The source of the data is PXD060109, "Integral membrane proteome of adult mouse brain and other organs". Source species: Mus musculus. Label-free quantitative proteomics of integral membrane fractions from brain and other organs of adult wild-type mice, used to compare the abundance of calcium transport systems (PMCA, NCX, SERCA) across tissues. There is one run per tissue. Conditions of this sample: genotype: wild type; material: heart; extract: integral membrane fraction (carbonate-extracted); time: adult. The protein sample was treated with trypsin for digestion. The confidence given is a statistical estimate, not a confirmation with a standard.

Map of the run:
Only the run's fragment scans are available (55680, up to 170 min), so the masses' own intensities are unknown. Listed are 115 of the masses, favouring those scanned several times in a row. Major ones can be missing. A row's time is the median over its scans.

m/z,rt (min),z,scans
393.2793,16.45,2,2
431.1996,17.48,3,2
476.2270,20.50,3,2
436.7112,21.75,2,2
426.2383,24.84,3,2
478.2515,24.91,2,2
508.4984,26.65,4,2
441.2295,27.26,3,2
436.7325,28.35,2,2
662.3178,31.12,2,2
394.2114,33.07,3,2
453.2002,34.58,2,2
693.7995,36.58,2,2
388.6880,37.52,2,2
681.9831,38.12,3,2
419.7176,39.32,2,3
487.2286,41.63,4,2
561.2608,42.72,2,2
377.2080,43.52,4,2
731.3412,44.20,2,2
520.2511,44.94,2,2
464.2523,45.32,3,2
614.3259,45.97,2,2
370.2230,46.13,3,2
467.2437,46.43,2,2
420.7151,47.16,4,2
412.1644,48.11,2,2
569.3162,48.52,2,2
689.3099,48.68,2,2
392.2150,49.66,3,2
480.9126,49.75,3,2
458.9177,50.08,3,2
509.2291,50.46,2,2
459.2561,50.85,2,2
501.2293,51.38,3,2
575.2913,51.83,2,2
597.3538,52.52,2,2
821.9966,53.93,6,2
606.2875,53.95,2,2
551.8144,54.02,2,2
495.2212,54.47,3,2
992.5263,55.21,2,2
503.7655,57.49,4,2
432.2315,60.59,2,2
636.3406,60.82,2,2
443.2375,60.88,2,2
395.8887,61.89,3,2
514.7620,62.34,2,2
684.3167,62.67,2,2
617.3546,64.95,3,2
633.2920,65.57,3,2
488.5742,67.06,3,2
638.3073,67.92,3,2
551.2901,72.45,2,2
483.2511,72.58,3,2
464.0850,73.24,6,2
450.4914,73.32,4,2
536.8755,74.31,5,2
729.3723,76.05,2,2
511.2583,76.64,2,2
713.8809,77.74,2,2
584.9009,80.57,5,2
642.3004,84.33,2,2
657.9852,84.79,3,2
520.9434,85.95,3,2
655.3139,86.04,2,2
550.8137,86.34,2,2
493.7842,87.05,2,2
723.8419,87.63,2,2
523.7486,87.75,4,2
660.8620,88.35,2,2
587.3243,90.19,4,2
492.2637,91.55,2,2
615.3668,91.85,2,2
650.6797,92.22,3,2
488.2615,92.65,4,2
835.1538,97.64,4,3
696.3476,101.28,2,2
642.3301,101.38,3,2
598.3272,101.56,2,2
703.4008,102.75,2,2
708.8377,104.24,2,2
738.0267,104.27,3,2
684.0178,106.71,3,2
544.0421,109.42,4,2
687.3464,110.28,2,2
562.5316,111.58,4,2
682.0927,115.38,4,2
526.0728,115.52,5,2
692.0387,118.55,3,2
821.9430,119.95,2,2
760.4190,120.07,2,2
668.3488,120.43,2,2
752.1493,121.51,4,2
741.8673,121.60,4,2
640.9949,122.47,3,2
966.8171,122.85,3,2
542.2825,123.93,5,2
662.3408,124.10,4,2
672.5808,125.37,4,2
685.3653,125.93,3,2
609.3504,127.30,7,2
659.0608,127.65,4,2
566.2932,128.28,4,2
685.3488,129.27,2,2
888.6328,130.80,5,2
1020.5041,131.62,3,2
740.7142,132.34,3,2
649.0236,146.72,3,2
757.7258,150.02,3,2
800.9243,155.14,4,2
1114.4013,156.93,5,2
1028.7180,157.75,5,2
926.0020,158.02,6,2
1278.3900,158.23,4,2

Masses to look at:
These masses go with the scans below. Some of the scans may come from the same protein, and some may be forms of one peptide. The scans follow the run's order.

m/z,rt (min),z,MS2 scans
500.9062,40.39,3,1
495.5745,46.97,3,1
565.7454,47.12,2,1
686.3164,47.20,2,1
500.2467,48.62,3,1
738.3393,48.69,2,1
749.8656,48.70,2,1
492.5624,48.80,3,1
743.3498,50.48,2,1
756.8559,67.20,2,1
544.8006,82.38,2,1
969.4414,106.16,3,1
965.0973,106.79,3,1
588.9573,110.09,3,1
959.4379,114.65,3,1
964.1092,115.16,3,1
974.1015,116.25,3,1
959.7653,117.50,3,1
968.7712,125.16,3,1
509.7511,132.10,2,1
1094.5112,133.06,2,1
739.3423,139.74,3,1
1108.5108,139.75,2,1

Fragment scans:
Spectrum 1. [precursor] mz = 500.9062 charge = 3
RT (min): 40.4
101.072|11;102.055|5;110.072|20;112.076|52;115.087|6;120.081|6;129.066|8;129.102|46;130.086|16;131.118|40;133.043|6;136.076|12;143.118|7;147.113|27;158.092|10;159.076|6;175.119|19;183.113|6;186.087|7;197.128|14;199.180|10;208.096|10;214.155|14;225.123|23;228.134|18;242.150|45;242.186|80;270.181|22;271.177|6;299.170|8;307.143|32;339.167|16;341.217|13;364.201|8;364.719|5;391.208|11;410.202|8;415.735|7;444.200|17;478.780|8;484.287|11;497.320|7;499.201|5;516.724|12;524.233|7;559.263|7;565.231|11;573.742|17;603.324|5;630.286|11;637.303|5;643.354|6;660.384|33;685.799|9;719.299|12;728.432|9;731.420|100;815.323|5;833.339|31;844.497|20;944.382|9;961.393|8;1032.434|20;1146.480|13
Marked peaks: y(1) +K 147.113, y(2) +C(cam) 307.143, y(4) +VH(ox) 559.263, y(5) +C(cam) 719.299, y(6) +N 833.339, y(7) +Q 961.393, y(8) +A 1032.434, y(8)^2+ 516.724, y(9) +N 1146.480, y(9)^2+ 573.742, y(10)^2+ +I 630.286, b(2) +LQ 242.150, y(1)-H2O 129.102, y(1)-NH3 130.086, y(9)-NH3^2+ 565.231, y(11)-NH3^2+ 685.799, b(2)-NH3 225.123, a(2) 214.155, internal INA 299.170, imm(Q) 101.072, imm(H) 110.072, imm(C(cam)) 133.043
Top candidate: LQINAQNC(cam)VH(ox)C(cam)K (confidence 35%)
From: Electron transfer flavoprotein-ubiquinone oxidoreductase, mitochondrial (Etfdh, Q921G7), if the peptide is right

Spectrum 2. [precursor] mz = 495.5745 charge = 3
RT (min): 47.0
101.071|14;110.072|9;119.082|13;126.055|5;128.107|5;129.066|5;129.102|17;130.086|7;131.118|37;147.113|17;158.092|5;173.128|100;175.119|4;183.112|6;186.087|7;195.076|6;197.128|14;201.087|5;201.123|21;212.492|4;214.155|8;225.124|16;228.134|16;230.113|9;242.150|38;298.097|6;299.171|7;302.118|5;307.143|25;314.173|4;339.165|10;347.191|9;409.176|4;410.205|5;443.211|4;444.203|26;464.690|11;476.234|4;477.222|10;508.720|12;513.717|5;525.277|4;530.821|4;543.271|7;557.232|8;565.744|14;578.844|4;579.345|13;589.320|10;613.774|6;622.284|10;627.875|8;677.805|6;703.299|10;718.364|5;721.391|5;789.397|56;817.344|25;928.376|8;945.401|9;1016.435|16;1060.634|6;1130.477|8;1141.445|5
Marked peaks: y(1) +K 147.113, y(2) +C(cam) 307.143, y(3) +H 444.203, y(4) +V 543.271, y(5) +C(cam) 703.299, y(6) +N 817.344, y(6)^2+ 409.176, y(7) +Q 945.401, y(8) +A 1016.435, y(8)^2+ 508.720, y(9) +N 1130.477, y(9)^2+ 565.744, y(10)^2+ +I 622.284, b(2) +LQ 242.150, y(1)-H2O 129.102, y(1)-NH3 130.086, y(7)-NH3 928.376, y(7)-NH3^2+ 464.690, y(9)-NH3^2+ 557.232, y(10)-NH3^2+ 613.774, y(11)-NH3^2+ 677.805, b(2)-NH3 225.124, a(2) 214.155, internal INA 299.171, imm(Q) 101.071, imm(H) 110.072
Top candidate: LQINAQNC(cam)VHC(cam)K (confidence 99%)
From: Electron transfer flavoprotein-ubiquinone oxidoreductase, mitochondrial (Etfdh, Q921G7)

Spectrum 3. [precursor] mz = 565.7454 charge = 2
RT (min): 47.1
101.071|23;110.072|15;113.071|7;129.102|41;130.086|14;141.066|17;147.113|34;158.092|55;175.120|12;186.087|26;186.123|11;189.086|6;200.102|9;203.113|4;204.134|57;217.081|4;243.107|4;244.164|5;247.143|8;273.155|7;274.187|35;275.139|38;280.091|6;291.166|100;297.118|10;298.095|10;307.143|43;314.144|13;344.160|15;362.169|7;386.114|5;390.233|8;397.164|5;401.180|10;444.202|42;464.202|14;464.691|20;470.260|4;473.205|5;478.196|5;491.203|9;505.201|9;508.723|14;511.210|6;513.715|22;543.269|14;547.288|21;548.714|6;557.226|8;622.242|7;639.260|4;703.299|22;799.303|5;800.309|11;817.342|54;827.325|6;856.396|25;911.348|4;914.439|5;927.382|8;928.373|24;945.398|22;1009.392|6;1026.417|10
Compared with scan 2, this peptide measures about 354.23 Da lighter. The peaks in common include scan 2's y(1), y(2), y(3), y(4), y(5), y(6), y(7) and y(8)^2+.
Marked peaks: y(1) +K 147.113, y(2) +C(cam) 307.143, y(3) +H 444.202, y(4) +V 543.269, y(5) +C(cam) 703.299, y(6) +N 817.342, y(7) +Q 945.398, y(7)^2+ 473.205, y(8)^2+ +A 508.723, b(2) +NA 186.087, b(3) +Q 314.144, y(1)-H2O 129.102, y(1)-NH3 130.086, y(6)-NH3 800.309, y(7)-NH3 928.373, y(7)-NH3^2+ 464.691, b(3)-NH3 297.118, a(2) 158.092, precursor-NH3^2+ 557.226, internal AQ 200.102, internal QN 243.107, internal HC(cam) 298.095, internal C(cam)VH 397.164, internal NC(cam)VH 511.210, imm(Q) 101.071, imm(H) 110.072
Top candidate: NAQNC(cam)VHC(cam)K (confidence 99%)
From: Electron transfer flavoprotein-ubiquinone oxidoreductase, mitochondrial (Etfdh, Q921G7)

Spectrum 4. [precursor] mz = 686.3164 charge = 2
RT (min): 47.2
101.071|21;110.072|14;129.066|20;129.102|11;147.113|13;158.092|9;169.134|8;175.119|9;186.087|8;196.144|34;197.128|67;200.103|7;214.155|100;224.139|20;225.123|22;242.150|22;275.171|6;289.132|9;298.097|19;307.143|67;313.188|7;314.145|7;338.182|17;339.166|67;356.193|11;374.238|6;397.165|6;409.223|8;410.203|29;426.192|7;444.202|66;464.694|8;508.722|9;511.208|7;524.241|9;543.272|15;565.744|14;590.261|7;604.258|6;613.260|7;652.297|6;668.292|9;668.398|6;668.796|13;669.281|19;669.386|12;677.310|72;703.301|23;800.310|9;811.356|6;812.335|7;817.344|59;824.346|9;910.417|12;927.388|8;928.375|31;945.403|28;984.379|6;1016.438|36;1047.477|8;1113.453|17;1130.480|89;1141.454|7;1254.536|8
Relative to scan 2, this peptide measures about 113.08 Da lighter. Recurring here: scan 2's y(4), y(5), y(6), y(7), y(8), y(8)^2+, y(9) and y(9)^2+.
Marked peaks: y(1) +K 147.113, y(2) +C(cam) 307.143, y(3) +H 444.202, y(4) +V 543.272, y(5) +C(cam) 703.301, y(6) +N 817.344, y(7) +Q 945.403, y(8) +A 1016.438, y(8)^2+ 508.722, y(9) +N 1130.480, y(9)^2+ 565.744, b(2) +QI 242.150, b(3) +N 356.193, b(10)^2+ 613.260, y(1)-H2O 129.102, y(2)-H2O 289.132, y(3)-H2O 426.192, y(6)-NH3 800.310, y(7)-NH3 928.375, y(7)-NH3^2+ 464.694, y(9)-NH3 1113.453, b(2)-H2O 224.139, b(2)-NH3 225.123, b(3)-H2O 338.182, b(3)-NH3 339.166, b(4)-H2O 409.223, b(4)-NH3 410.203, b(7)-H2O 811.356, b(7)-NH3 812.335, b(8)-H2O 910.417, b(9)-H2O 1047.477, b(9)-H2O^2+ 524.241, b(10)-H2O^2+ 604.258, a(1) 101.071, a(2) 214.155, precursor-H2O^2+ 677.310, internal NA-CO 158.092, internal NA 186.087, internal AQ 200.103, internal HC(cam) 298.097, internal NAQ 314.145, internal C(cam)VH 397.165, internal NC(cam)VH 511.208, imm(H) 110.072
Top candidate: QINAQNC(cam)VHC(cam)K (confidence 99%)
From: Electron transfer flavoprotein-ubiquinone oxidoreductase, mitochondrial (Etfdh, Q921G7)

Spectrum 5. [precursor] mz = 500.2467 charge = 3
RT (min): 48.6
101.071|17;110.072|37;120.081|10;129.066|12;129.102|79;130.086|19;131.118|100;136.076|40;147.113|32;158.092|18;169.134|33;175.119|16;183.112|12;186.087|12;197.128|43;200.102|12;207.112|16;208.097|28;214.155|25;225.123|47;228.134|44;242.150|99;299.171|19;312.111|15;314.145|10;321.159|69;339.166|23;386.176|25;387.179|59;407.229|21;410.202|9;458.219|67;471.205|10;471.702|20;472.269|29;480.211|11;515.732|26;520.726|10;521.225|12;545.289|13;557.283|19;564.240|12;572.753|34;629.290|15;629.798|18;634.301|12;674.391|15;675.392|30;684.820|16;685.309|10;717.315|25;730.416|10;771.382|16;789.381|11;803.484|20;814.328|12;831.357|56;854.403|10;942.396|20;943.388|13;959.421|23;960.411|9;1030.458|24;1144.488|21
Relative to scan 2, the neutral mass is about 14.02 Da heavier. Recurring here: that scan's b(2) and y(1). Moved by the same mass: scan 2's y(2) to 321.159, y(3) to 458.219, y(4) to 557.283, y(5) to 717.315, y(6) to 831.357.
Marked peaks: y(1) +K 147.113, y(2) +C(pam) 321.159, y(3) +H 458.219, y(4) +V 557.283, y(5) +C(cam) 717.315, y(6) +N 831.357, y(7) +Q 959.421, y(7)^2+ 480.211, y(8) +A 1030.458, y(8)^2+ 515.732, y(9) +N 1144.488, y(9)^2+ 572.753, y(10)^2+ +I 629.290, b(2) +LQ 242.150, y(1)-H2O 129.102, y(1)-NH3 130.086, y(6)-NH3 814.328, y(7)-NH3 942.396, y(7)-NH3^2+ 471.702, y(9)-NH3^2+ 564.240, y(11)-NH3^2+ 684.820, b(2)-NH3 225.123, a(2) 214.155, internal NA-CO 158.092, internal NA 186.087, internal AQ 200.102, internal IN 228.134, internal INA 299.171, internal HC(pam) 312.111, internal NAQ 314.145, imm(Q) 101.071, imm(H) 110.072
Top candidate: LQINAQNC(cam)VHC(pam)K (confidence 90%)
From: Electron transfer flavoprotein-ubiquinone oxidoreductase, mitochondrial (Etfdh, Q921G7)

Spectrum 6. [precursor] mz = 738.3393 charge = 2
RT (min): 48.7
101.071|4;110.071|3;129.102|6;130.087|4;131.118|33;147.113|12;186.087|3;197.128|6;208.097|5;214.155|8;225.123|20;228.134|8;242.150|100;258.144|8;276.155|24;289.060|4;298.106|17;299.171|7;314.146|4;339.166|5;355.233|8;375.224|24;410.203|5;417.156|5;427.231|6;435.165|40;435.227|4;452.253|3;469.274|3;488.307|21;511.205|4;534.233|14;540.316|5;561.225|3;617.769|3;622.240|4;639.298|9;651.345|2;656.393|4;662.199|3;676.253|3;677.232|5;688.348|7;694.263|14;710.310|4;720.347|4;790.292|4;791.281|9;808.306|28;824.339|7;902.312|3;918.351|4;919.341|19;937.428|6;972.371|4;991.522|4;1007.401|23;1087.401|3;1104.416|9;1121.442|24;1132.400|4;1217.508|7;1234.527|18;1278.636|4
Relative to scan 2, this peptide measures about 9.04 Da lighter. The peaks in common include that scan's b(2) and y(1). Moved by the same mass: scan 2's y(2) to 298.106, y(3) to 435.165, y(4) to 534.233, y(5) to 694.263, y(6) to 808.306.
Marked peaks: y(1) +K 147.113, y(2) +C(triox) 298.106, y(3) +H 435.165, y(4) +V 534.233, y(5) +C(cam) 694.263, y(6) +N 808.306, y(8) +AQ 1007.401, y(9) +N 1121.442, y(9)^2+ 561.225, y(10) +I 1234.527, y(10)^2+ 617.769, b(2) +LQ 242.150, b(3) +I 355.233, b(4) +N 469.274, b(5) +A 540.316, y(1)-H2O 129.102, y(1)-NH3 130.087, y(3)-H2O 417.156, y(5)-NH3 677.232, y(6)-NH3 791.281, y(7)-NH3 919.341, y(9)-NH3 1104.416, y(10)-NH3 1217.508, b(2)-NH3 225.123, b(4)-NH3 452.253, b(6)-NH3 651.345, a(2) 214.155, internal NA 186.087, internal IN 228.134, internal HC(triox) 289.060, internal INA 299.171, internal NAQ 314.146, internal QINA 427.231, internal NC(cam)VH 511.205, imm(Q) 101.071, imm(H) 110.071
Top candidate: LQINAQNC(cam)VHC(triox)K (confidence 90%)
From: Electron transfer flavoprotein-ubiquinone oxidoreductase, mitochondrial (Etfdh, Q921G7)

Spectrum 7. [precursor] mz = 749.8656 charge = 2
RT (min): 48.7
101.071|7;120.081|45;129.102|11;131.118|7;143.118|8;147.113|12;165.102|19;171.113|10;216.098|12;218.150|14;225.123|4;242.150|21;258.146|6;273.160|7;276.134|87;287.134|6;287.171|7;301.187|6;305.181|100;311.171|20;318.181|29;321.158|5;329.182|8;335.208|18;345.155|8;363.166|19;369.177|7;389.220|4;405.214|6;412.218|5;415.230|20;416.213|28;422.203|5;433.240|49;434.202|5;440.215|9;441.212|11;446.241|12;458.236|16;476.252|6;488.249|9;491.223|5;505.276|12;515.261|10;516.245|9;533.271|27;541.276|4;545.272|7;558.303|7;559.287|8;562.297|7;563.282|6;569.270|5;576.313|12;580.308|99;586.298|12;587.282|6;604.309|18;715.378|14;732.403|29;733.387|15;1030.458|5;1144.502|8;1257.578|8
Marked peaks: y(1) +K 147.113, y(2) +C(pam) 321.158, y(8) 1030.458, y(9) +N 1144.502, y(10) +I 1257.578, b(2) +LQ 242.150, y(1)-H2O 129.102, b(2)-NH3 225.123, imm(Q) 101.071
Top candidate: LQINAQNC(cam)VHC(pam)K (confidence 40%)
From: Electron transfer flavoprotein-ubiquinone oxidoreductase, mitochondrial (Etfdh, Q921G7), if the peptide is right

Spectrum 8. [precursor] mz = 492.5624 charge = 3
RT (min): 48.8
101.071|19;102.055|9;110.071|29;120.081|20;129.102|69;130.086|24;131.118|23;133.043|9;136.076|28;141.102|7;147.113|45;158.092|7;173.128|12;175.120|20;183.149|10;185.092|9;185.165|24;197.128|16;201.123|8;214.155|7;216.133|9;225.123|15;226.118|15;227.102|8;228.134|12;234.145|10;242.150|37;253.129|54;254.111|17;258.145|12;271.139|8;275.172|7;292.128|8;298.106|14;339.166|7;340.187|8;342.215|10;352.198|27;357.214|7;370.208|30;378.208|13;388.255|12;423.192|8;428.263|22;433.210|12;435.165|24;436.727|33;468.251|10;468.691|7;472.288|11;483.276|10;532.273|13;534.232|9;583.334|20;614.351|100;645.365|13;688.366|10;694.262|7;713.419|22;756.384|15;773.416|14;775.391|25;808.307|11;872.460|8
The same neutral mass as scan 6, in a different charge state and at about the same time. Recurring here: that scan's b(2), y(1), y(2), y(3), y(4), y(5) and y(6).
Marked peaks: y(1) +K 147.113, y(2) +C(triox) 298.106, y(3) +H 435.165, y(4) +V 534.232, y(5) +C(cam) 694.262, y(6) +N 808.307, y(7)^2+ +Q 468.691, b(2) +LQ 242.150, y(1)-H2O 129.102, y(1)-NH3 130.086, b(2)-NH3 225.123, a(2) 214.155, imm(Q) 101.071, imm(H) 110.071, imm(C(cam)) 133.043
Top candidate: LQINAQNC(cam)VHC(triox)K (confidence 90%)
From: Electron transfer flavoprotein-ubiquinone oxidoreductase, mitochondrial (Etfdh, Q921G7)

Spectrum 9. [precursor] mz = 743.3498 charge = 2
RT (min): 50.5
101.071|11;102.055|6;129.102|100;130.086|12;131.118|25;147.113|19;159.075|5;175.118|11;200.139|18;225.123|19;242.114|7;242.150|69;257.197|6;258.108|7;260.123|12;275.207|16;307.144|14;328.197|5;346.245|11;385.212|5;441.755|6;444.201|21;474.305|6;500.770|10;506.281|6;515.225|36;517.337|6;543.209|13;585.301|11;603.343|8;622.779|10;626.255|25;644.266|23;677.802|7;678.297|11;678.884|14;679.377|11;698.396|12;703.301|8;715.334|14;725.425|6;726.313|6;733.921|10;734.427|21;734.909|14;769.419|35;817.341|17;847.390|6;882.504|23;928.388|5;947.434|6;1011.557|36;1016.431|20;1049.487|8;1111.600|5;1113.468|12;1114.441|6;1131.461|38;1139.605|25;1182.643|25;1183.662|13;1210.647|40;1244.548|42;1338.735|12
Against scan 2, this peptide measures about 0.98 Da heavier. Recurring here: scan 2's b(2), y(1), y(2), y(3), y(5), y(6) and y(8). Moved by the same mass, divided by the ion's charge: scan 2's y(9) to 1131.461, y(10)^2+ to 622.779.
Marked peaks: y(1) +K 147.113, y(2) +C(cam) 307.144, y(3) +H 444.201, y(5) +C(cam)V 703.301, y(6) +N 817.341, y(8) +AQ 1016.431, y(9) +N(deam) 1131.461, y(10) +I 1244.548, y(10)^2+ 622.779, b(2) +LQ 242.150, y(1)-H2O 129.102, y(1)-NH3 130.086, y(9)-NH3 1114.441, y(11)-NH3^2+ 678.297, b(2)-NH3 225.123, imm(Q) 101.071
Top candidate: LQIN(deam)AQNC(cam)VHC(cam)K (confidence 98%)
From: Electron transfer flavoprotein-ubiquinone oxidoreductase, mitochondrial (Etfdh, Q921G7)

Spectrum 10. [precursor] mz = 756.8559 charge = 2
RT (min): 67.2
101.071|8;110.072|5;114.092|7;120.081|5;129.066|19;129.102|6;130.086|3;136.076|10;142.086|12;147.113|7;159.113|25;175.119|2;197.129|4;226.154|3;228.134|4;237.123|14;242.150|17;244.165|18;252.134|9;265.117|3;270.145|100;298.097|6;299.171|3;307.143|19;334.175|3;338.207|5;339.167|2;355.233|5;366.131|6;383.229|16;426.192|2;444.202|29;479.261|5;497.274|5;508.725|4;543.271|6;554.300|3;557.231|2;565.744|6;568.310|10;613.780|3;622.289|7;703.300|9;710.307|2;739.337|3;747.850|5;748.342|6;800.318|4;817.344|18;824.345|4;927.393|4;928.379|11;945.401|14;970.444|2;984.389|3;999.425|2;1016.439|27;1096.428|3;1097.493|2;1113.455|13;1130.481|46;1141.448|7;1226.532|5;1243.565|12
Compared with scan 2, this peptide measures about 28.00 Da heavier. Recurring here: scan 2's y(5), y(6), y(7), y(8), y(8)^2+, y(9), y(9)^2+ and y(10)^2+. Moved by the same mass: scan 2's b(2) to 270.145.
Marked peaks: y(1) +K 147.113, y(2) +C(cam) 307.143, y(3) +H 444.202, y(4) +V 543.271, y(5) +C(cam) 703.300, y(6) +N 817.344, y(7) +Q 945.401, y(8) +A 1016.439, y(8)^2+ 508.725, y(9) +N 1130.481, y(9)^2+ 565.744, y(10) +I 1243.565, y(10)^2+ 622.289, b(1) +(fo)-L 142.086, b(2) +Q 270.145, b(3) +I 383.229, b(4) +N 497.274, b(5) +A 568.310, b(8) +QNC(cam) 970.444, y(1)-H2O 129.102, y(1)-NH3 130.086, y(3)-H2O 426.192, y(6)-NH3 800.318, y(7)-NH3 928.379, y(9)-NH3 1113.455, y(9)-NH3^2+ 557.231, y(10)-NH3 1226.532, b(2)-H2O 252.134, b(4)-H2O 479.261, a(1) 114.092, a(2) 242.150, a(3) 355.233, precursor-H2O^2+ 747.850, precursor-NH3^2+ 748.342, internal IN 228.134, internal HC(cam) 298.097, internal INA 299.171, imm(Q) 101.071, imm(H) 110.072
Top candidate: (fo)-LQINAQNC(cam)VHC(cam)K (confidence 85%)
From: Electron transfer flavoprotein-ubiquinone oxidoreductase, mitochondrial (Etfdh, Q921G7)

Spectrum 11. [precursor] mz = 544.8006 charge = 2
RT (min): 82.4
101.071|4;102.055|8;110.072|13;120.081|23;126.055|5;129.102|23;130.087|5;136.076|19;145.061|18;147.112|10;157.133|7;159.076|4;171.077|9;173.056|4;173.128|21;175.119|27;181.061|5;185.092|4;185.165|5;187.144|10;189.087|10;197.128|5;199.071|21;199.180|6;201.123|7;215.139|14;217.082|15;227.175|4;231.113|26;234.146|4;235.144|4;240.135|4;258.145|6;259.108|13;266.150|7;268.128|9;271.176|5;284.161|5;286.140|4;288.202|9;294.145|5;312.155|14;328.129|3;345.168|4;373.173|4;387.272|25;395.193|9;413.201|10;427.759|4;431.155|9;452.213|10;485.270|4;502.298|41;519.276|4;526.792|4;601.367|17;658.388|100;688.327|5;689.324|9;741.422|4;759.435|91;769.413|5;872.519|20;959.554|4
Marked peaks: y(1) +R 175.119, y(2) +L 288.202, y(3) +V 387.272, y(4) +D 502.298, y(5) +V 601.367, y(6) +G 658.388, y(7) +T 759.435, y(8) +L 872.519, y(9) +S 959.554, b(2) +ES 217.082, y(2)-NH3 271.176, y(4)-NH3 485.270, y(7)-H2O 741.422, y(8)-H2O^2+ 427.759, b(2)-H2O 199.071, b(3)-H2O 312.155, b(4)-H2O 413.201, a(1) 102.055, a(2) 189.087, internal TG 159.076, internal SL-CO 173.128, internal LT-CO 187.144, internal LT-H2O 197.128, internal SL 201.123, internal LT 215.139, internal TGV-H2O 240.135, internal TGV 258.145, internal TGVD 373.173
Top candidate: ESLTGVDVLR (confidence 99%)
From: Dihydroxyacetone phosphate acyltransferase (Gnpat, P98192)

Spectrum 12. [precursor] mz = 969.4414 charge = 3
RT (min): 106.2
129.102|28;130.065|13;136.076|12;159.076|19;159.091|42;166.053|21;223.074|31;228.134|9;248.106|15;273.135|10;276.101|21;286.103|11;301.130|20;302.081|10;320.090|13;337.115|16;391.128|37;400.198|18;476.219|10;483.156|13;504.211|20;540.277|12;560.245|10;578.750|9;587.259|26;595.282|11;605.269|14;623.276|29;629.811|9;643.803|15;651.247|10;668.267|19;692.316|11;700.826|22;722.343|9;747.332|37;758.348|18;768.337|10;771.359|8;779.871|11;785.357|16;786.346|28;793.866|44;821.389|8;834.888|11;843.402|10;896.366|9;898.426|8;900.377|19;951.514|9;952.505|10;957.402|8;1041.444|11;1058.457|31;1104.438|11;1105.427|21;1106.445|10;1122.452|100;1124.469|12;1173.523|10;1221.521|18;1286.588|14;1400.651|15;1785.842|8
Marked peaks: y(1) +M(ox) 166.053, y(2) +G 223.074, y(3) +N 337.115, y(6) +PAY 668.267, y(10) 896.366, y(12) +PE 1122.452, y(13) +V 1221.521, b(2) +TC(pam) 276.101, b(3) +D 391.128, b(4) +I 504.211, b(6) +KD 747.332, b(10) 1173.523, b(10)^2+ 587.259, b(11) +I 1286.588, b(11)^2+ 643.803, b(12) +N 1400.651, b(12)^2+ 700.826, b(13)^2+ +W 793.866, b(14)^2+ +V 843.402, y(2)-CH4SO 159.076, y(3)-NH3 320.090, y(4)-NH3 483.156, y(6)-NH3 651.247, y(12)-CH4SO 1058.457, y(12)-H2O 1104.438, y(12)-NH3 1105.427, b(10)-NH3^2+ 578.750, b(12)-NH3^2+ 692.316, b(13)-NH3^2+ 785.357, b(14)-NH3^2+ 834.888, a(2) 248.106, a(4) 476.219, internal NI 228.134, internal NW-CO 273.135, internal NW 301.130, internal NWV 400.198, internal PSQNI 540.277, imm(Y) 136.076, imm(W) 159.091
Top candidate: TC(pam)DIKDPSQNINWVVPEGGGGPAYNGM(ox) (confidence 75%)
From: Electron transfer flavoprotein-ubiquinone oxidoreductase, mitochondrial (Etfdh, Q921G7), if the peptide is right

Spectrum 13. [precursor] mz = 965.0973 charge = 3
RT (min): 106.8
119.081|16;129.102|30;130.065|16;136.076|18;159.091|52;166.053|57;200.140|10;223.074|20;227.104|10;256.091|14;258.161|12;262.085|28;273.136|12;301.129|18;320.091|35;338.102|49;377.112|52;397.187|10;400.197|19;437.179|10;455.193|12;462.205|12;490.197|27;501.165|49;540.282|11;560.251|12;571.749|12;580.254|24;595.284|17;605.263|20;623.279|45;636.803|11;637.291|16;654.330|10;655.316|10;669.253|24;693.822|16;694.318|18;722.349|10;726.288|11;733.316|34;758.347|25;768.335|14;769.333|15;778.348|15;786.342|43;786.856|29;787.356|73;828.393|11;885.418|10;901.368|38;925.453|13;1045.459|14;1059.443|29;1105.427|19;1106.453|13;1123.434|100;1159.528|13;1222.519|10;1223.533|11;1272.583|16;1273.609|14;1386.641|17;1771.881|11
Marked peaks: y(1) +M(ox) 166.053, y(2) +G 223.074, y(3) +N(deam) 338.102, y(4) +Y 501.165, y(6) +PA 669.253, y(12) 1123.434, y(13) +V 1222.519, b(2) +TC(cam) 262.085, b(3) +D 377.112, b(4) +I 490.197, b(6) +KD 733.316, b(9) +PSQ 1045.459, b(10)^2+ +N 580.254, b(11) +I 1272.583, b(11)^2+ 636.803, b(12) +N 1386.641, b(12)^2+ 693.822, b(13)^2+ +W 786.856, y(3)-H2O 320.091, y(12)-CH4SO 1059.443, y(12)-H2O 1105.427, b(10)-NH3^2+ 571.749, b(13)-NH3^2+ 778.348, b(16)-H2O^2+ 925.453, a(4) 462.205, internal PE 227.104, internal NW-CO 273.136, internal NW 301.129, internal NWV 400.197, imm(Y) 136.076, imm(W) 159.091, b(12)^2+ isotope 694.318, y(13) isotope 1223.533
Top candidate: TC(cam)DIKDPSQNINWVVPEGGGGPAYN(deam)GM(ox) (confidence 99%)
From: Electron transfer flavoprotein-ubiquinone oxidoreductase, mitochondrial (Etfdh, Q921G7)

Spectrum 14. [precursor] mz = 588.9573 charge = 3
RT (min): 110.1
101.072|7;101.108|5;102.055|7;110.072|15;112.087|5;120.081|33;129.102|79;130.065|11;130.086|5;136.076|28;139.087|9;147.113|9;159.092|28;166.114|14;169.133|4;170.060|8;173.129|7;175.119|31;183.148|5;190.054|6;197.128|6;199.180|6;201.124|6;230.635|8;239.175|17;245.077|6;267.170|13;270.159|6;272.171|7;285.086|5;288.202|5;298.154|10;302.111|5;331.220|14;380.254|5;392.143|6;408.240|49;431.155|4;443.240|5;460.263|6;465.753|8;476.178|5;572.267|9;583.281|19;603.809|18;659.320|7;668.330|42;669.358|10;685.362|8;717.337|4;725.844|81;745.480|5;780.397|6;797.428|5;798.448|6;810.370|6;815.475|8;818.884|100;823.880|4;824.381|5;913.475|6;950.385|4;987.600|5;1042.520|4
Marked peaks: y(1) +R 175.119, y(2) +R 331.220, y(2)^2+ 166.114, y(3) +E 460.263, y(3)^2+ 230.635, y(6) +LLE 815.475, y(6)^2+ 408.240, y(7)^2+ +D 465.753, y(9)^2+ +FE 603.809, y(10)^2+ +E 668.330, y(11)^2+ +D 725.844, y(12)^2+ +W 818.884, b(7) 950.385, y(3)-NH3 443.240, y(5)-NH3 685.362, y(6)-NH3 798.448, y(7)-NH3 913.475, y(8)-NH3 1042.520, y(10)-H2O^2+ 659.320, y(11)-NH3^2+ 717.337, y(12)-NH3^2+ 810.370, b(2)-NH3 298.154, a(1) 101.108, precursor-NH3^3+ 583.281, internal DE 245.077, internal WD 302.111, internal DEF 392.143, internal WDE 431.155, imm(E) 102.055, imm(R-NH3) 112.087, imm(F) 120.081, imm(W) 159.092
Top candidate: KWDEFEDLLEERR (confidence 99%)
From: Dihydroxyacetone phosphate acyltransferase (Gnpat, P98192)

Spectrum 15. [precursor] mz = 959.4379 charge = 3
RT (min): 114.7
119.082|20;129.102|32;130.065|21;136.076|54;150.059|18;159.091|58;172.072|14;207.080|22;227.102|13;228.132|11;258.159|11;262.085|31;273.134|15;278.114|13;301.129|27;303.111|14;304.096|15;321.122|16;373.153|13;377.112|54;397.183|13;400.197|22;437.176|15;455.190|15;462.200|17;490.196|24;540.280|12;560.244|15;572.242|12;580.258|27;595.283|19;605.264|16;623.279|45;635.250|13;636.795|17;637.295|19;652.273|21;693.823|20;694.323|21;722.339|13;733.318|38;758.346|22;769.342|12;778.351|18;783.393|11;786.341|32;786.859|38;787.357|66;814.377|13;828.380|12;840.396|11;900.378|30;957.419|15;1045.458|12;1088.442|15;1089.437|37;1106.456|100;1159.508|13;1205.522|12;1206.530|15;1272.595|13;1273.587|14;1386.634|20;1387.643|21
Against scan 13, this peptide measures about 16.98 Da lighter. Recurring here: that scan's b(6), b(9), b(10)^2+, b(11), b(11)^2+, b(12), b(12)^2+ and b(13)^2+. Moved by the same mass: that scan's y(3) to 321.122, y(6) to 652.273, y(12) to 1106.456, y(13) to 1205.522.
Marked peaks: y(1) +M 150.059, y(2) +G 207.080, y(3) +N 321.122, y(6) +PAY 652.273, y(12) 1106.456, y(13) +V 1205.522, b(2) +TC(cam) 262.085, b(3) +D 377.112, b(4) +I 490.196, b(6) +KD 733.318, b(9) +PSQ 1045.458, b(10) +N 1159.508, b(10)^2+ 580.258, b(11) +I 1272.595, b(11)^2+ 636.795, b(12) +N 1386.634, b(12)^2+ 693.823, b(13)^2+ +W 786.859, y(3)-H2O 303.111, y(3)-NH3 304.096, y(6)-NH3 635.250, y(12)-H2O 1088.442, y(12)-NH3 1089.437, b(8)-NH3 900.378, b(13)-NH3^2+ 778.351, a(4) 462.200, internal NG 172.072, internal PE 227.102, internal NI 228.132, internal NW-CO 273.134, internal YN 278.114, internal NW 301.129, internal NWV 400.197, internal PEGGGG 455.190, internal PSQNI 540.280, imm(Y) 136.076, imm(W) 159.091, b(11)^2+ isotope 637.295, b(12)^2+ isotope 694.323, b(13)^2+ isotope 787.357, y(13) isotope 1206.530, b(12) isotope 1387.643
Top candidate: TC(cam)DIKDPSQNINWVVPEGGGGPAYNGM (confidence 99%)
From: Electron transfer flavoprotein-ubiquinone oxidoreductase, mitochondrial (Etfdh, Q921G7)

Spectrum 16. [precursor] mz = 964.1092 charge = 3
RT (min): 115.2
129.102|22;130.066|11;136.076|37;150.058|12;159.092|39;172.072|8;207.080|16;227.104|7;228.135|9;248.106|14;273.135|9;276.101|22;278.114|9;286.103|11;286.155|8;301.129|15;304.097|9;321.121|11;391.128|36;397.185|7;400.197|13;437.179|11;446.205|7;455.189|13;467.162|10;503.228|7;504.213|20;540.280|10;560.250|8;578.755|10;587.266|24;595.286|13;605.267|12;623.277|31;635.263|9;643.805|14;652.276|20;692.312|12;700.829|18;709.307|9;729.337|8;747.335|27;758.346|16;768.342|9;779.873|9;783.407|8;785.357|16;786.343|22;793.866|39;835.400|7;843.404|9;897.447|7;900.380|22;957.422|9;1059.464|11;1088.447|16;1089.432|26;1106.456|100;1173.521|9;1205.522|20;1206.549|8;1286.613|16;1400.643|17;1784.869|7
Compared with scan 15, the neutral mass is about 14.01 Da heavier. The peaks in common include scan 15's y(1), y(2), y(3), y(6), y(12) and y(13). Shifted by that mass: that scan's b(2) to 276.101, b(3) to 391.128, b(4) to 504.213, b(6) to 747.335, b(9) to 1059.464.
Marked peaks: y(1) +M 150.058, y(2) +G 207.080, y(3) +N 321.121, y(6) +PAY 652.276, y(7) +G 709.307, y(12) 1106.456, y(13) +V 1205.522, b(2) +TC(pam) 276.101, b(3) +D 391.128, b(4) +I 504.213, b(6) +KD 747.335, b(9) +PSQ 1059.464, b(10) +N 1173.521, b(10)^2+ 587.266, b(11) +I 1286.613, b(11)^2+ 643.805, b(12) +N 1400.643, b(12)^2+ 700.829, b(13)^2+ +W 793.866, b(14)^2+ +V 843.404, b(15) +V 1784.869, y(3)-NH3 304.097, y(4)-NH3 467.162, y(12)-H2O 1088.447, y(12)-NH3 1089.432, b(10)-NH3^2+ 578.755, b(12)-NH3^2+ 692.312, b(13)-NH3^2+ 785.357, a(2) 248.106, internal NG 172.072, internal PE 227.104, internal NI 228.135, internal NW-CO 273.135, internal YN 278.114, internal WV 286.155, internal NW 301.129, internal NWV 400.197, internal PAYN 446.205, internal PEGGGG 455.189, internal PAYNG 503.228, internal PSQNI 540.280, imm(Y) 136.076, imm(W) 159.092
Top candidate: TC(pam)DIKDPSQNINWVVPEGGGGPAYNGM (confidence 75%)
From: Electron transfer flavoprotein-ubiquinone oxidoreductase, mitochondrial (Etfdh, Q921G7), if the peptide is right

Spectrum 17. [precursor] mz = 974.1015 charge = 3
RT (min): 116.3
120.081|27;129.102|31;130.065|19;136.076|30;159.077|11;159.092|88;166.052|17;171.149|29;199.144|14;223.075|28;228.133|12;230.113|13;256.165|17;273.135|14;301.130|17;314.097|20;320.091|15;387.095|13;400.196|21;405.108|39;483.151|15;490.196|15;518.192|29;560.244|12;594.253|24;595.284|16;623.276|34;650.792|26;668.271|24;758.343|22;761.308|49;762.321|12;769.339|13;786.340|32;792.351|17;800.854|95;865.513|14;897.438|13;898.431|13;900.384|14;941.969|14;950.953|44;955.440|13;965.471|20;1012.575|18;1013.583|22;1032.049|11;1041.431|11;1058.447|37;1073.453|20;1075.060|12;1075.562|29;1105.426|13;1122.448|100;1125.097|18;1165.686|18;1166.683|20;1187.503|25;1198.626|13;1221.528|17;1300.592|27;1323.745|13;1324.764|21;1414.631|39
Marked peaks: y(1) +M(ox) 166.052, y(2) +G 223.075, y(6) 668.271, y(12) 1122.448, y(13) +V 1221.528, b(3) +(fo)-TC(cam)D 405.108, b(4) +I 518.192, b(6) +KD 761.308, b(9) +PSQ 1073.453, b(10) +N 1187.503, b(10)^2+ 594.253, b(11) +I 1300.592, b(11)^2+ 650.792, b(12) +N 1414.631, b(13)^2+ +W 800.854, y(2)-CH4SO 159.077, y(3)-NH3 320.091, y(4)-NH3 483.151, y(12)-CH4SO 1058.447, y(12)-NH3 1105.426, b(3)-H2O 387.095, b(13)-NH3^2+ 792.351, a(4) 490.196, internal VV-CO 171.149, internal VV 199.144, internal NI 228.133, internal NW-CO 273.135, internal NW 301.130, internal NWV 400.196, imm(Y) 136.076, imm(W) 159.092
Top candidate: (fo)-TC(cam)DIKDPSQNINWVVPEGGGGPAYNGM(ox) (confidence 90%)
From: Electron transfer flavoprotein-ubiquinone oxidoreductase, mitochondrial (Etfdh, Q921G7)

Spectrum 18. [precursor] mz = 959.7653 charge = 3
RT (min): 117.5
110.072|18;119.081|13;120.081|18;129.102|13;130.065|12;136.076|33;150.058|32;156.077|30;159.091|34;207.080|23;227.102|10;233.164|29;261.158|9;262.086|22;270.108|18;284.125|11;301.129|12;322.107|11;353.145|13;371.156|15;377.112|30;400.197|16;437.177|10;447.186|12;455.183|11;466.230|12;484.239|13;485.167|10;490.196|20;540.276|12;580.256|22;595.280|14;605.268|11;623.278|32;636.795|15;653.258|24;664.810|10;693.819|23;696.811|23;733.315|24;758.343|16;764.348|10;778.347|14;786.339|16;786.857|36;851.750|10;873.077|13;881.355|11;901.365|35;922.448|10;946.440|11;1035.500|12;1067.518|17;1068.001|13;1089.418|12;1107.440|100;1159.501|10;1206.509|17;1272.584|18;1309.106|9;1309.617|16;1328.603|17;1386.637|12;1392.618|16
Against scan 15, the neutral mass is about 0.98 Da heavier. Shared peaks include scan 15's b(10)^2+, b(11), b(11)^2+, b(12), b(12)^2+, b(13)^2+, y(1) and y(2). Moved by the same mass: that scan's y(3) to 322.107, y(6) to 653.258, y(12) to 1107.440, y(13) to 1206.509.
Marked peaks: y(1) +M 150.058, y(2) +G 207.080, y(3) +N(deam) 322.107, y(4) +Y 485.167, y(6) +PA 653.258, y(10) 881.355, y(12) +PE 1107.440, y(13) +V 1206.509, b(2) +TC(cam) 262.086, b(3) +D 377.112, b(4) +I 490.196, b(6) +KD 733.315, b(10) 1159.501, b(10)^2+ 580.256, b(11) +I 1272.584, b(11)^2+ 636.795, b(12) +N 1386.637, b(12)^2+ 693.819, b(13)^2+ +W 786.857, y(12)-H2O 1089.418, b(13)-NH3^2+ 778.347, internal PE 227.102, internal PEG 284.125, internal NW 301.129, internal NWV 400.197, internal PAYN(deam) 447.186, internal PSQNI 540.276, imm(Y) 136.076, imm(W) 159.091
Top candidate: TC(cam)DIKDPSQNINWVVPEGGGGPAYN(deam)GM (confidence 99%)
From: Electron transfer flavoprotein-ubiquinone oxidoreductase, mitochondrial (Etfdh, Q921G7)

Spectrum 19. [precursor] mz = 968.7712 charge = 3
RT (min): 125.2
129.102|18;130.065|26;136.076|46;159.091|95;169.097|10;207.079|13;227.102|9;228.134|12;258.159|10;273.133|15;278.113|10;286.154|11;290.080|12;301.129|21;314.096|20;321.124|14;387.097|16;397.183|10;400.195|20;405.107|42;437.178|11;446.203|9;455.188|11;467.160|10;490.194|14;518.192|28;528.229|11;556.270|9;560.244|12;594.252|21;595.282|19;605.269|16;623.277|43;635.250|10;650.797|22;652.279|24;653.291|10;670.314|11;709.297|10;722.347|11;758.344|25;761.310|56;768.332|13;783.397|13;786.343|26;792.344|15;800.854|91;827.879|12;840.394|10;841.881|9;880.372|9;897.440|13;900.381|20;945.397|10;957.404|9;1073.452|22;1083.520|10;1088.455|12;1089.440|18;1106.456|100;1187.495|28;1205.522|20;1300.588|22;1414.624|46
Against scan 17, this peptide measures about 15.99 Da lighter. The peaks in common include scan 17's b(6), b(9), b(10), b(10)^2+, b(11), b(11)^2+, b(12) and b(13)^2+. Moved by the same mass: that scan's y(2) to 207.079, y(6) to 652.279, y(12) to 1106.456, y(13) to 1205.522.
Marked peaks: y(2) +GM 207.079, y(3) +N 321.124, y(6) +PAY 652.279, y(7) +G 709.297, y(12) 1106.456, y(13) +V 1205.522, b(2) +(fo)-TC(cam) 290.080, b(3) +D 405.107, b(4) +I 518.192, b(6) +KD 761.310, b(8) +PS 945.397, b(9) +Q 1073.452, b(10) +N 1187.495, b(10)^2+ 594.252, b(11) +I 1300.588, b(11)^2+ 650.797, b(12) +N 1414.624, b(13)^2+ +W 800.854, y(4)-NH3 467.160, y(6)-NH3 635.250, y(12)-H2O 1088.455, y(12)-NH3 1089.440, b(3)-H2O 387.097, b(9)-H2O^2+ 528.229, b(13)-NH3^2+ 792.344, b(14)-NH3^2+ 841.881, a(4) 490.194, internal PA 169.097, internal PE 227.102, internal NI 228.134, internal WV-CO 258.159, internal NW-CO 273.133, internal YN 278.113, internal WV 286.154, internal NW 301.129, internal NWV 400.195, internal PAYN 446.203, internal PEGGGG 455.188, imm(Y) 136.076, imm(W) 159.091
Top candidate: (fo)-TC(cam)DIKDPSQNINWVVPEGGGGPAYNGM (confidence 80%); or T(fo)C(cam)DIKDPSQNINWVVPEGGGGPAYNGM (confidence 10%)
The doubt is over which residue is modified.
From: Electron transfer flavoprotein-ubiquinone oxidoreductase, mitochondrial (Etfdh, Q921G7)

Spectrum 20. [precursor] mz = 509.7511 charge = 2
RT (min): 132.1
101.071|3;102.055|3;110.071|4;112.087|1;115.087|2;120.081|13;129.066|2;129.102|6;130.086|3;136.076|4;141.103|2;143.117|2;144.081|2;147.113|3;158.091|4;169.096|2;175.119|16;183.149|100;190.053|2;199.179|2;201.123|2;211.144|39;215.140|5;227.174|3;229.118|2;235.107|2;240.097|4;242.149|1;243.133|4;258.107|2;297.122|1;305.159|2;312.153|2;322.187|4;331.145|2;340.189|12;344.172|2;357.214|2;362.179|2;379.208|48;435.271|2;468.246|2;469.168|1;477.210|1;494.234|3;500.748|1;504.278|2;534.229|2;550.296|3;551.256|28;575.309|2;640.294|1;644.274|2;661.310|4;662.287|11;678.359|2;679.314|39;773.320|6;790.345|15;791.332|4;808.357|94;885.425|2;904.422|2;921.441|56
Marked peaks: y(1) +R 175.119, y(2) +F 322.187, y(3) +G 379.208, y(4) +D 494.234, y(5) +G 551.256, y(6) +Q 679.314, y(7) +E 808.357, y(8) +L 921.441, b(2) +PL 211.144, b(3) +E 340.189, b(4) +Q 468.246, b(6) +GD 640.294, y(1)-NH3 158.091, y(2)-NH3 305.159, y(3)-NH3 362.179, y(4)-NH3 477.210, y(5)-NH3 534.229, y(6)-H2O 661.310, y(6)-NH3 662.287, y(7)-H2O 790.345, y(7)-NH3 791.332, y(8)-NH3 904.422, a(2) 183.149, precursor-H2O^2+ 500.748, internal LE-CO 215.140, internal EQ-H2O 240.097, internal LE 243.133, internal EQ 258.107, imm(Q) 101.071, imm(E) 102.055, imm(R-NH3) 112.087, imm(F) 120.081
Top candidate: PLEQGDGFR (confidence 99%)
From: Electron transfer flavoprotein-ubiquinone oxidoreductase, mitochondrial (Etfdh, Q921G7)

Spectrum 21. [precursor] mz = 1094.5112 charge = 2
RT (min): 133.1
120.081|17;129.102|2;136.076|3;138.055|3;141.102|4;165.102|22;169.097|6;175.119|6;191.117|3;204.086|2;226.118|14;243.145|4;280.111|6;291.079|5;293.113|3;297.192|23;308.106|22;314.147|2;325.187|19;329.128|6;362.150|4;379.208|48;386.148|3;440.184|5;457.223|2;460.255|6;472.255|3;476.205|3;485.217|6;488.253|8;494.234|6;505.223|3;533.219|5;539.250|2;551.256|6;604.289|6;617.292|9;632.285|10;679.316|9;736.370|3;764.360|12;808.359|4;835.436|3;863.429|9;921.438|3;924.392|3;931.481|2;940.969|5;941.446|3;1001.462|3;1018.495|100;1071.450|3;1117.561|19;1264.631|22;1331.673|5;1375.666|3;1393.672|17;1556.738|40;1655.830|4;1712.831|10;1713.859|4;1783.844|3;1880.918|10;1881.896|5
Against scan 20, this peptide measures about 1169.52 Da heavier. Shared peaks include scan 20's y(1), y(3), y(4), y(5), y(6), y(7) and y(8).
Marked peaks: y(1) +R 175.119, y(3) +GF 379.208, y(4) +D 494.234, y(5) +G 551.256, y(6) +Q 679.316, y(7) +E 808.359, y(8) +L 921.438, y(9) +P 1018.495, y(10) +V 1117.561, y(11) +F 1264.631, y(12) +E 1393.672, y(13) +Y 1556.738, y(15) +GV 1712.831, y(17) +PA 1880.918, y(17)^2+ 940.969, b(2) +FC(cam) 308.106, b(5) +PAG 533.219, b(6) +V 632.285, b(8) +YE 924.392, b(9) +F 1071.450, y(9)-NH3 1001.462, y(12)-H2O 1375.666, a(2) 280.111, a(5) 505.223, a(6) 604.289, internal PA-CO 141.102, internal PA 169.097, internal PAG 226.118, internal YE 293.113, internal PAGV 325.187, internal C(cam)PA 329.128, internal C(cam)PAG 386.148, internal YEF 440.184, internal PAGVY 488.253, internal VYEF 539.250, internal PAGVYE 617.292, imm(F) 120.081, imm(Y) 136.076
Top candidate: FC(cam)PAGVYEFVPLEQGDGFR (confidence 99%)
From: Electron transfer flavoprotein-ubiquinone oxidoreductase, mitochondrial (Etfdh, Q921G7)

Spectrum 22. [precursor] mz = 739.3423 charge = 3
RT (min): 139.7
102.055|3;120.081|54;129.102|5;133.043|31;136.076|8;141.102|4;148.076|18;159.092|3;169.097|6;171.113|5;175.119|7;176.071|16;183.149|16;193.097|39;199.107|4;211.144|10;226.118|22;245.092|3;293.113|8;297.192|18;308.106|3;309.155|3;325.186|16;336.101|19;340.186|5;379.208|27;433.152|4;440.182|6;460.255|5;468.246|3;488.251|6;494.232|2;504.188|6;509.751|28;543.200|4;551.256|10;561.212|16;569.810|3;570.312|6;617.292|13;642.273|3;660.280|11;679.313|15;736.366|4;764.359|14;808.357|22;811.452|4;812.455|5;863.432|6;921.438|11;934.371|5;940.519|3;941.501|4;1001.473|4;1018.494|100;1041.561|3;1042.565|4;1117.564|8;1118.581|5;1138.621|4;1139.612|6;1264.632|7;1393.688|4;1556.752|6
Relative to scan 21, this peptide measures about 28.00 Da heavier. The peaks in common include that scan's y(5), y(6), y(7), y(8), y(9), y(10), y(11) and y(13). Shifted by that mass: scan 21's b(2) to 336.101, b(5) to 561.212, b(6) to 660.280.
Marked peaks: y(1) +R 175.119, y(3) +GF 379.208, y(4) +D 494.232, y(5) +G 551.256, y(6) +Q 679.313, y(7) +E 808.357, y(8) +L 921.438, y(9) +P 1018.494, y(9)^2+ 509.751, y(10) +V 1117.564, y(11) +F 1264.632, y(13) +YE 1556.752, b(1) +(fo)-F 176.071, b(2) +C(cam) 336.101, b(3) +P 433.152, b(4) +A 504.188, b(5) +G 561.212, b(6) +V 660.280, y(9)-NH3 1001.473, b(5)-H2O 543.200, b(6)-H2O 642.273, b(8)-H2O 934.371, a(1) 148.076, a(2) 308.106, internal PA-CO 141.102, internal PA 169.097, internal PL-CO 183.149, internal PL 211.144, internal PAG 226.118, internal YE 293.113, internal PAGV 325.186, internal PLE 340.186, internal YEF 440.182, internal PLEQ 468.246, internal PAGVY 488.251, internal PAGVYE 617.292, imm(E) 102.055, imm(F) 120.081, imm(C(cam)) 133.043, imm(Y) 136.076
Top candidate: (fo)-FC(cam)PAGVYEFVPLEQGDGFR (confidence 85%)
From: Electron transfer flavoprotein-ubiquinone oxidoreductase, mitochondrial (Etfdh, Q921G7)

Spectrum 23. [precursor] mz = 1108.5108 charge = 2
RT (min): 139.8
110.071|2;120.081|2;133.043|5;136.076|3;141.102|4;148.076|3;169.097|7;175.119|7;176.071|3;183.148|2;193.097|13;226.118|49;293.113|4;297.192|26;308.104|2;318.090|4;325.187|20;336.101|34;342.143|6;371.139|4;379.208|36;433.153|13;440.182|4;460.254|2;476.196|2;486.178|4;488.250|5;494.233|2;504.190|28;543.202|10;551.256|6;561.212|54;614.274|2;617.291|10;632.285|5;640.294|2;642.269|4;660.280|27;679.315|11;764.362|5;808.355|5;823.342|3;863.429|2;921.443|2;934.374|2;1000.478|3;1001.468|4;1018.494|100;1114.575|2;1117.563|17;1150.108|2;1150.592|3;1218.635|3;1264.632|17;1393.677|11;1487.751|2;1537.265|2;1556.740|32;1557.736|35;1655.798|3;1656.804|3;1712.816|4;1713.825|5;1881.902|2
Same neutral mass as scan 22, in a different charge state and at about the same time. Shared peaks include scan 22's y(5), y(6), y(7), y(8), y(9), y(10), y(11) and y(13).
Marked peaks: y(1) +R 175.119, y(3) +GF 379.208, y(4) +D 494.233, y(5) +G 551.256, y(6) +Q 679.315, y(7) +E 808.355, y(8) +L 921.443, y(9) +P 1018.494, y(10) +V 1117.563, y(11) +F 1264.632, y(12) +E 1393.677, y(13) +Y 1556.740, y(14) +V 1655.798, y(15) +G 1712.816, b(1) +(fo)-F 176.071, b(2) +C(cam) 336.101, b(3) +P 433.153, b(4) +A 504.190, b(5) +G 561.212, b(6) +V 660.280, b(7) +Y 823.342, y(9)-H2O 1000.478, y(9)-NH3 1001.468, b(2)-H2O 318.090, b(4)-H2O 486.178, b(5)-H2O 543.202, b(6)-H2O 642.269, b(8)-H2O 934.374, a(1) 148.076, a(2) 308.104, a(4) 476.196, a(6) 632.285, internal PA-CO 141.102, internal PA 169.097, internal PAG 226.118, internal YE 293.113, internal PAGV 325.187, internal YEF 440.182, internal PAGVY 488.250, internal PAGVYE 617.291, internal PLEQGD 640.294, imm(F) 120.081, imm(C(cam)) 133.043, imm(Y) 136.076, y(13) isotope 1557.736, y(14) isotope 1656.804, y(15) isotope 1713.825
Top candidate: (fo)-FC(cam)PAGVYEFVPLEQGDGFR (confidence 90%)
From: Electron transfer flavoprotein-ubiquinone oxidoreductase, mitochondrial (Etfdh, Q921G7)

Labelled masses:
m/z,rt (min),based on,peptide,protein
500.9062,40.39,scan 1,LQINAQNC(cam)VH(ox)C(cam)K (only a guess),"Etfdh, if the peptide is right"
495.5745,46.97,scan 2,LQINAQNC(cam)VHC(cam)K,Etfdh
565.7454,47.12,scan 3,NAQNC(cam)VHC(cam)K,Etfdh
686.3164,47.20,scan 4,QINAQNC(cam)VHC(cam)K,Etfdh
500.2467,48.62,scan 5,LQINAQNC(cam)VHC(pam)K,Etfdh
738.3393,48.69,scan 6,LQINAQNC(cam)VHC(triox)K,Etfdh
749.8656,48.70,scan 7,LQINAQNC(cam)VHC(pam)K (only a guess),"Etfdh, if the peptide is right"
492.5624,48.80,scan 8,LQINAQNC(cam)VHC(triox)K,Etfdh
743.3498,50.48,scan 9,LQIN(deam)AQNC(cam)VHC(cam)K,Etfdh
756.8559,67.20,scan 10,(fo)-LQINAQNC(cam)VHC(cam)K,Etfdh
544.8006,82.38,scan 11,ESLTGVDVLR,Gnpat
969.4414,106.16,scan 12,TC(pam)DIKDPSQNINWVVPEGGGGPAYNGM(ox) (uncertain),"Etfdh, if the peptide is right"
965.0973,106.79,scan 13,TC(cam)DIKDPSQNINWVVPEGGGGPAYN(deam)GM(ox),Etfdh
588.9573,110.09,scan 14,KWDEFEDLLEERR,Gnpat
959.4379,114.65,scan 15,TC(cam)DIKDPSQNINWVVPEGGGGPAYNGM,Etfdh
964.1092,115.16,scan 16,TC(pam)DIKDPSQNINWVVPEGGGGPAYNGM (uncertain),"Etfdh, if the peptide is right"
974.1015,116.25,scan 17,(fo)-TC(cam)DIKDPSQNINWVVPEGGGGPAYNGM(ox),Etfdh
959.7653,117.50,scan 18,TC(cam)DIKDPSQNINWVVPEGGGGPAYN(deam)GM,Etfdh
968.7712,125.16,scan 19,(fo)-TC(cam)DIKDPSQNINWVVPEGGGGPAYNGM (site uncertain),Etfdh
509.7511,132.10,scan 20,PLEQGDGFR,Etfdh
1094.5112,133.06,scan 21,FC(cam)PAGVYEFVPLEQGDGFR,Etfdh
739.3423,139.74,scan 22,(fo)-FC(cam)PAGVYEFVPLEQGDGFR,Etfdh
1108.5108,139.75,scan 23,(fo)-FC(cam)PAGVYEFVPLEQGDGFR,Etfdh

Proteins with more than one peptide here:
- Scans 2, 3, 4, 5, 6, 8, 9, 10, 13, 15, 17, 18, 19, 20, 21, 22 and 23: 6 peptides of Electron transfer flavoprotein-ubiquinone oxidoreductase, mitochondrial (Etfdh, Q921G7). These scans cover residues 559-616 of its 616 residues. Scans 1, 7, 12 and 16 may belong here too.
- Scans 11 and 14: 2 peptides of Dihydroxyacetone phosphate acyltransferase (Gnpat, P98192). These scans cover residues 30-42 and 90-99 of its 678 residues.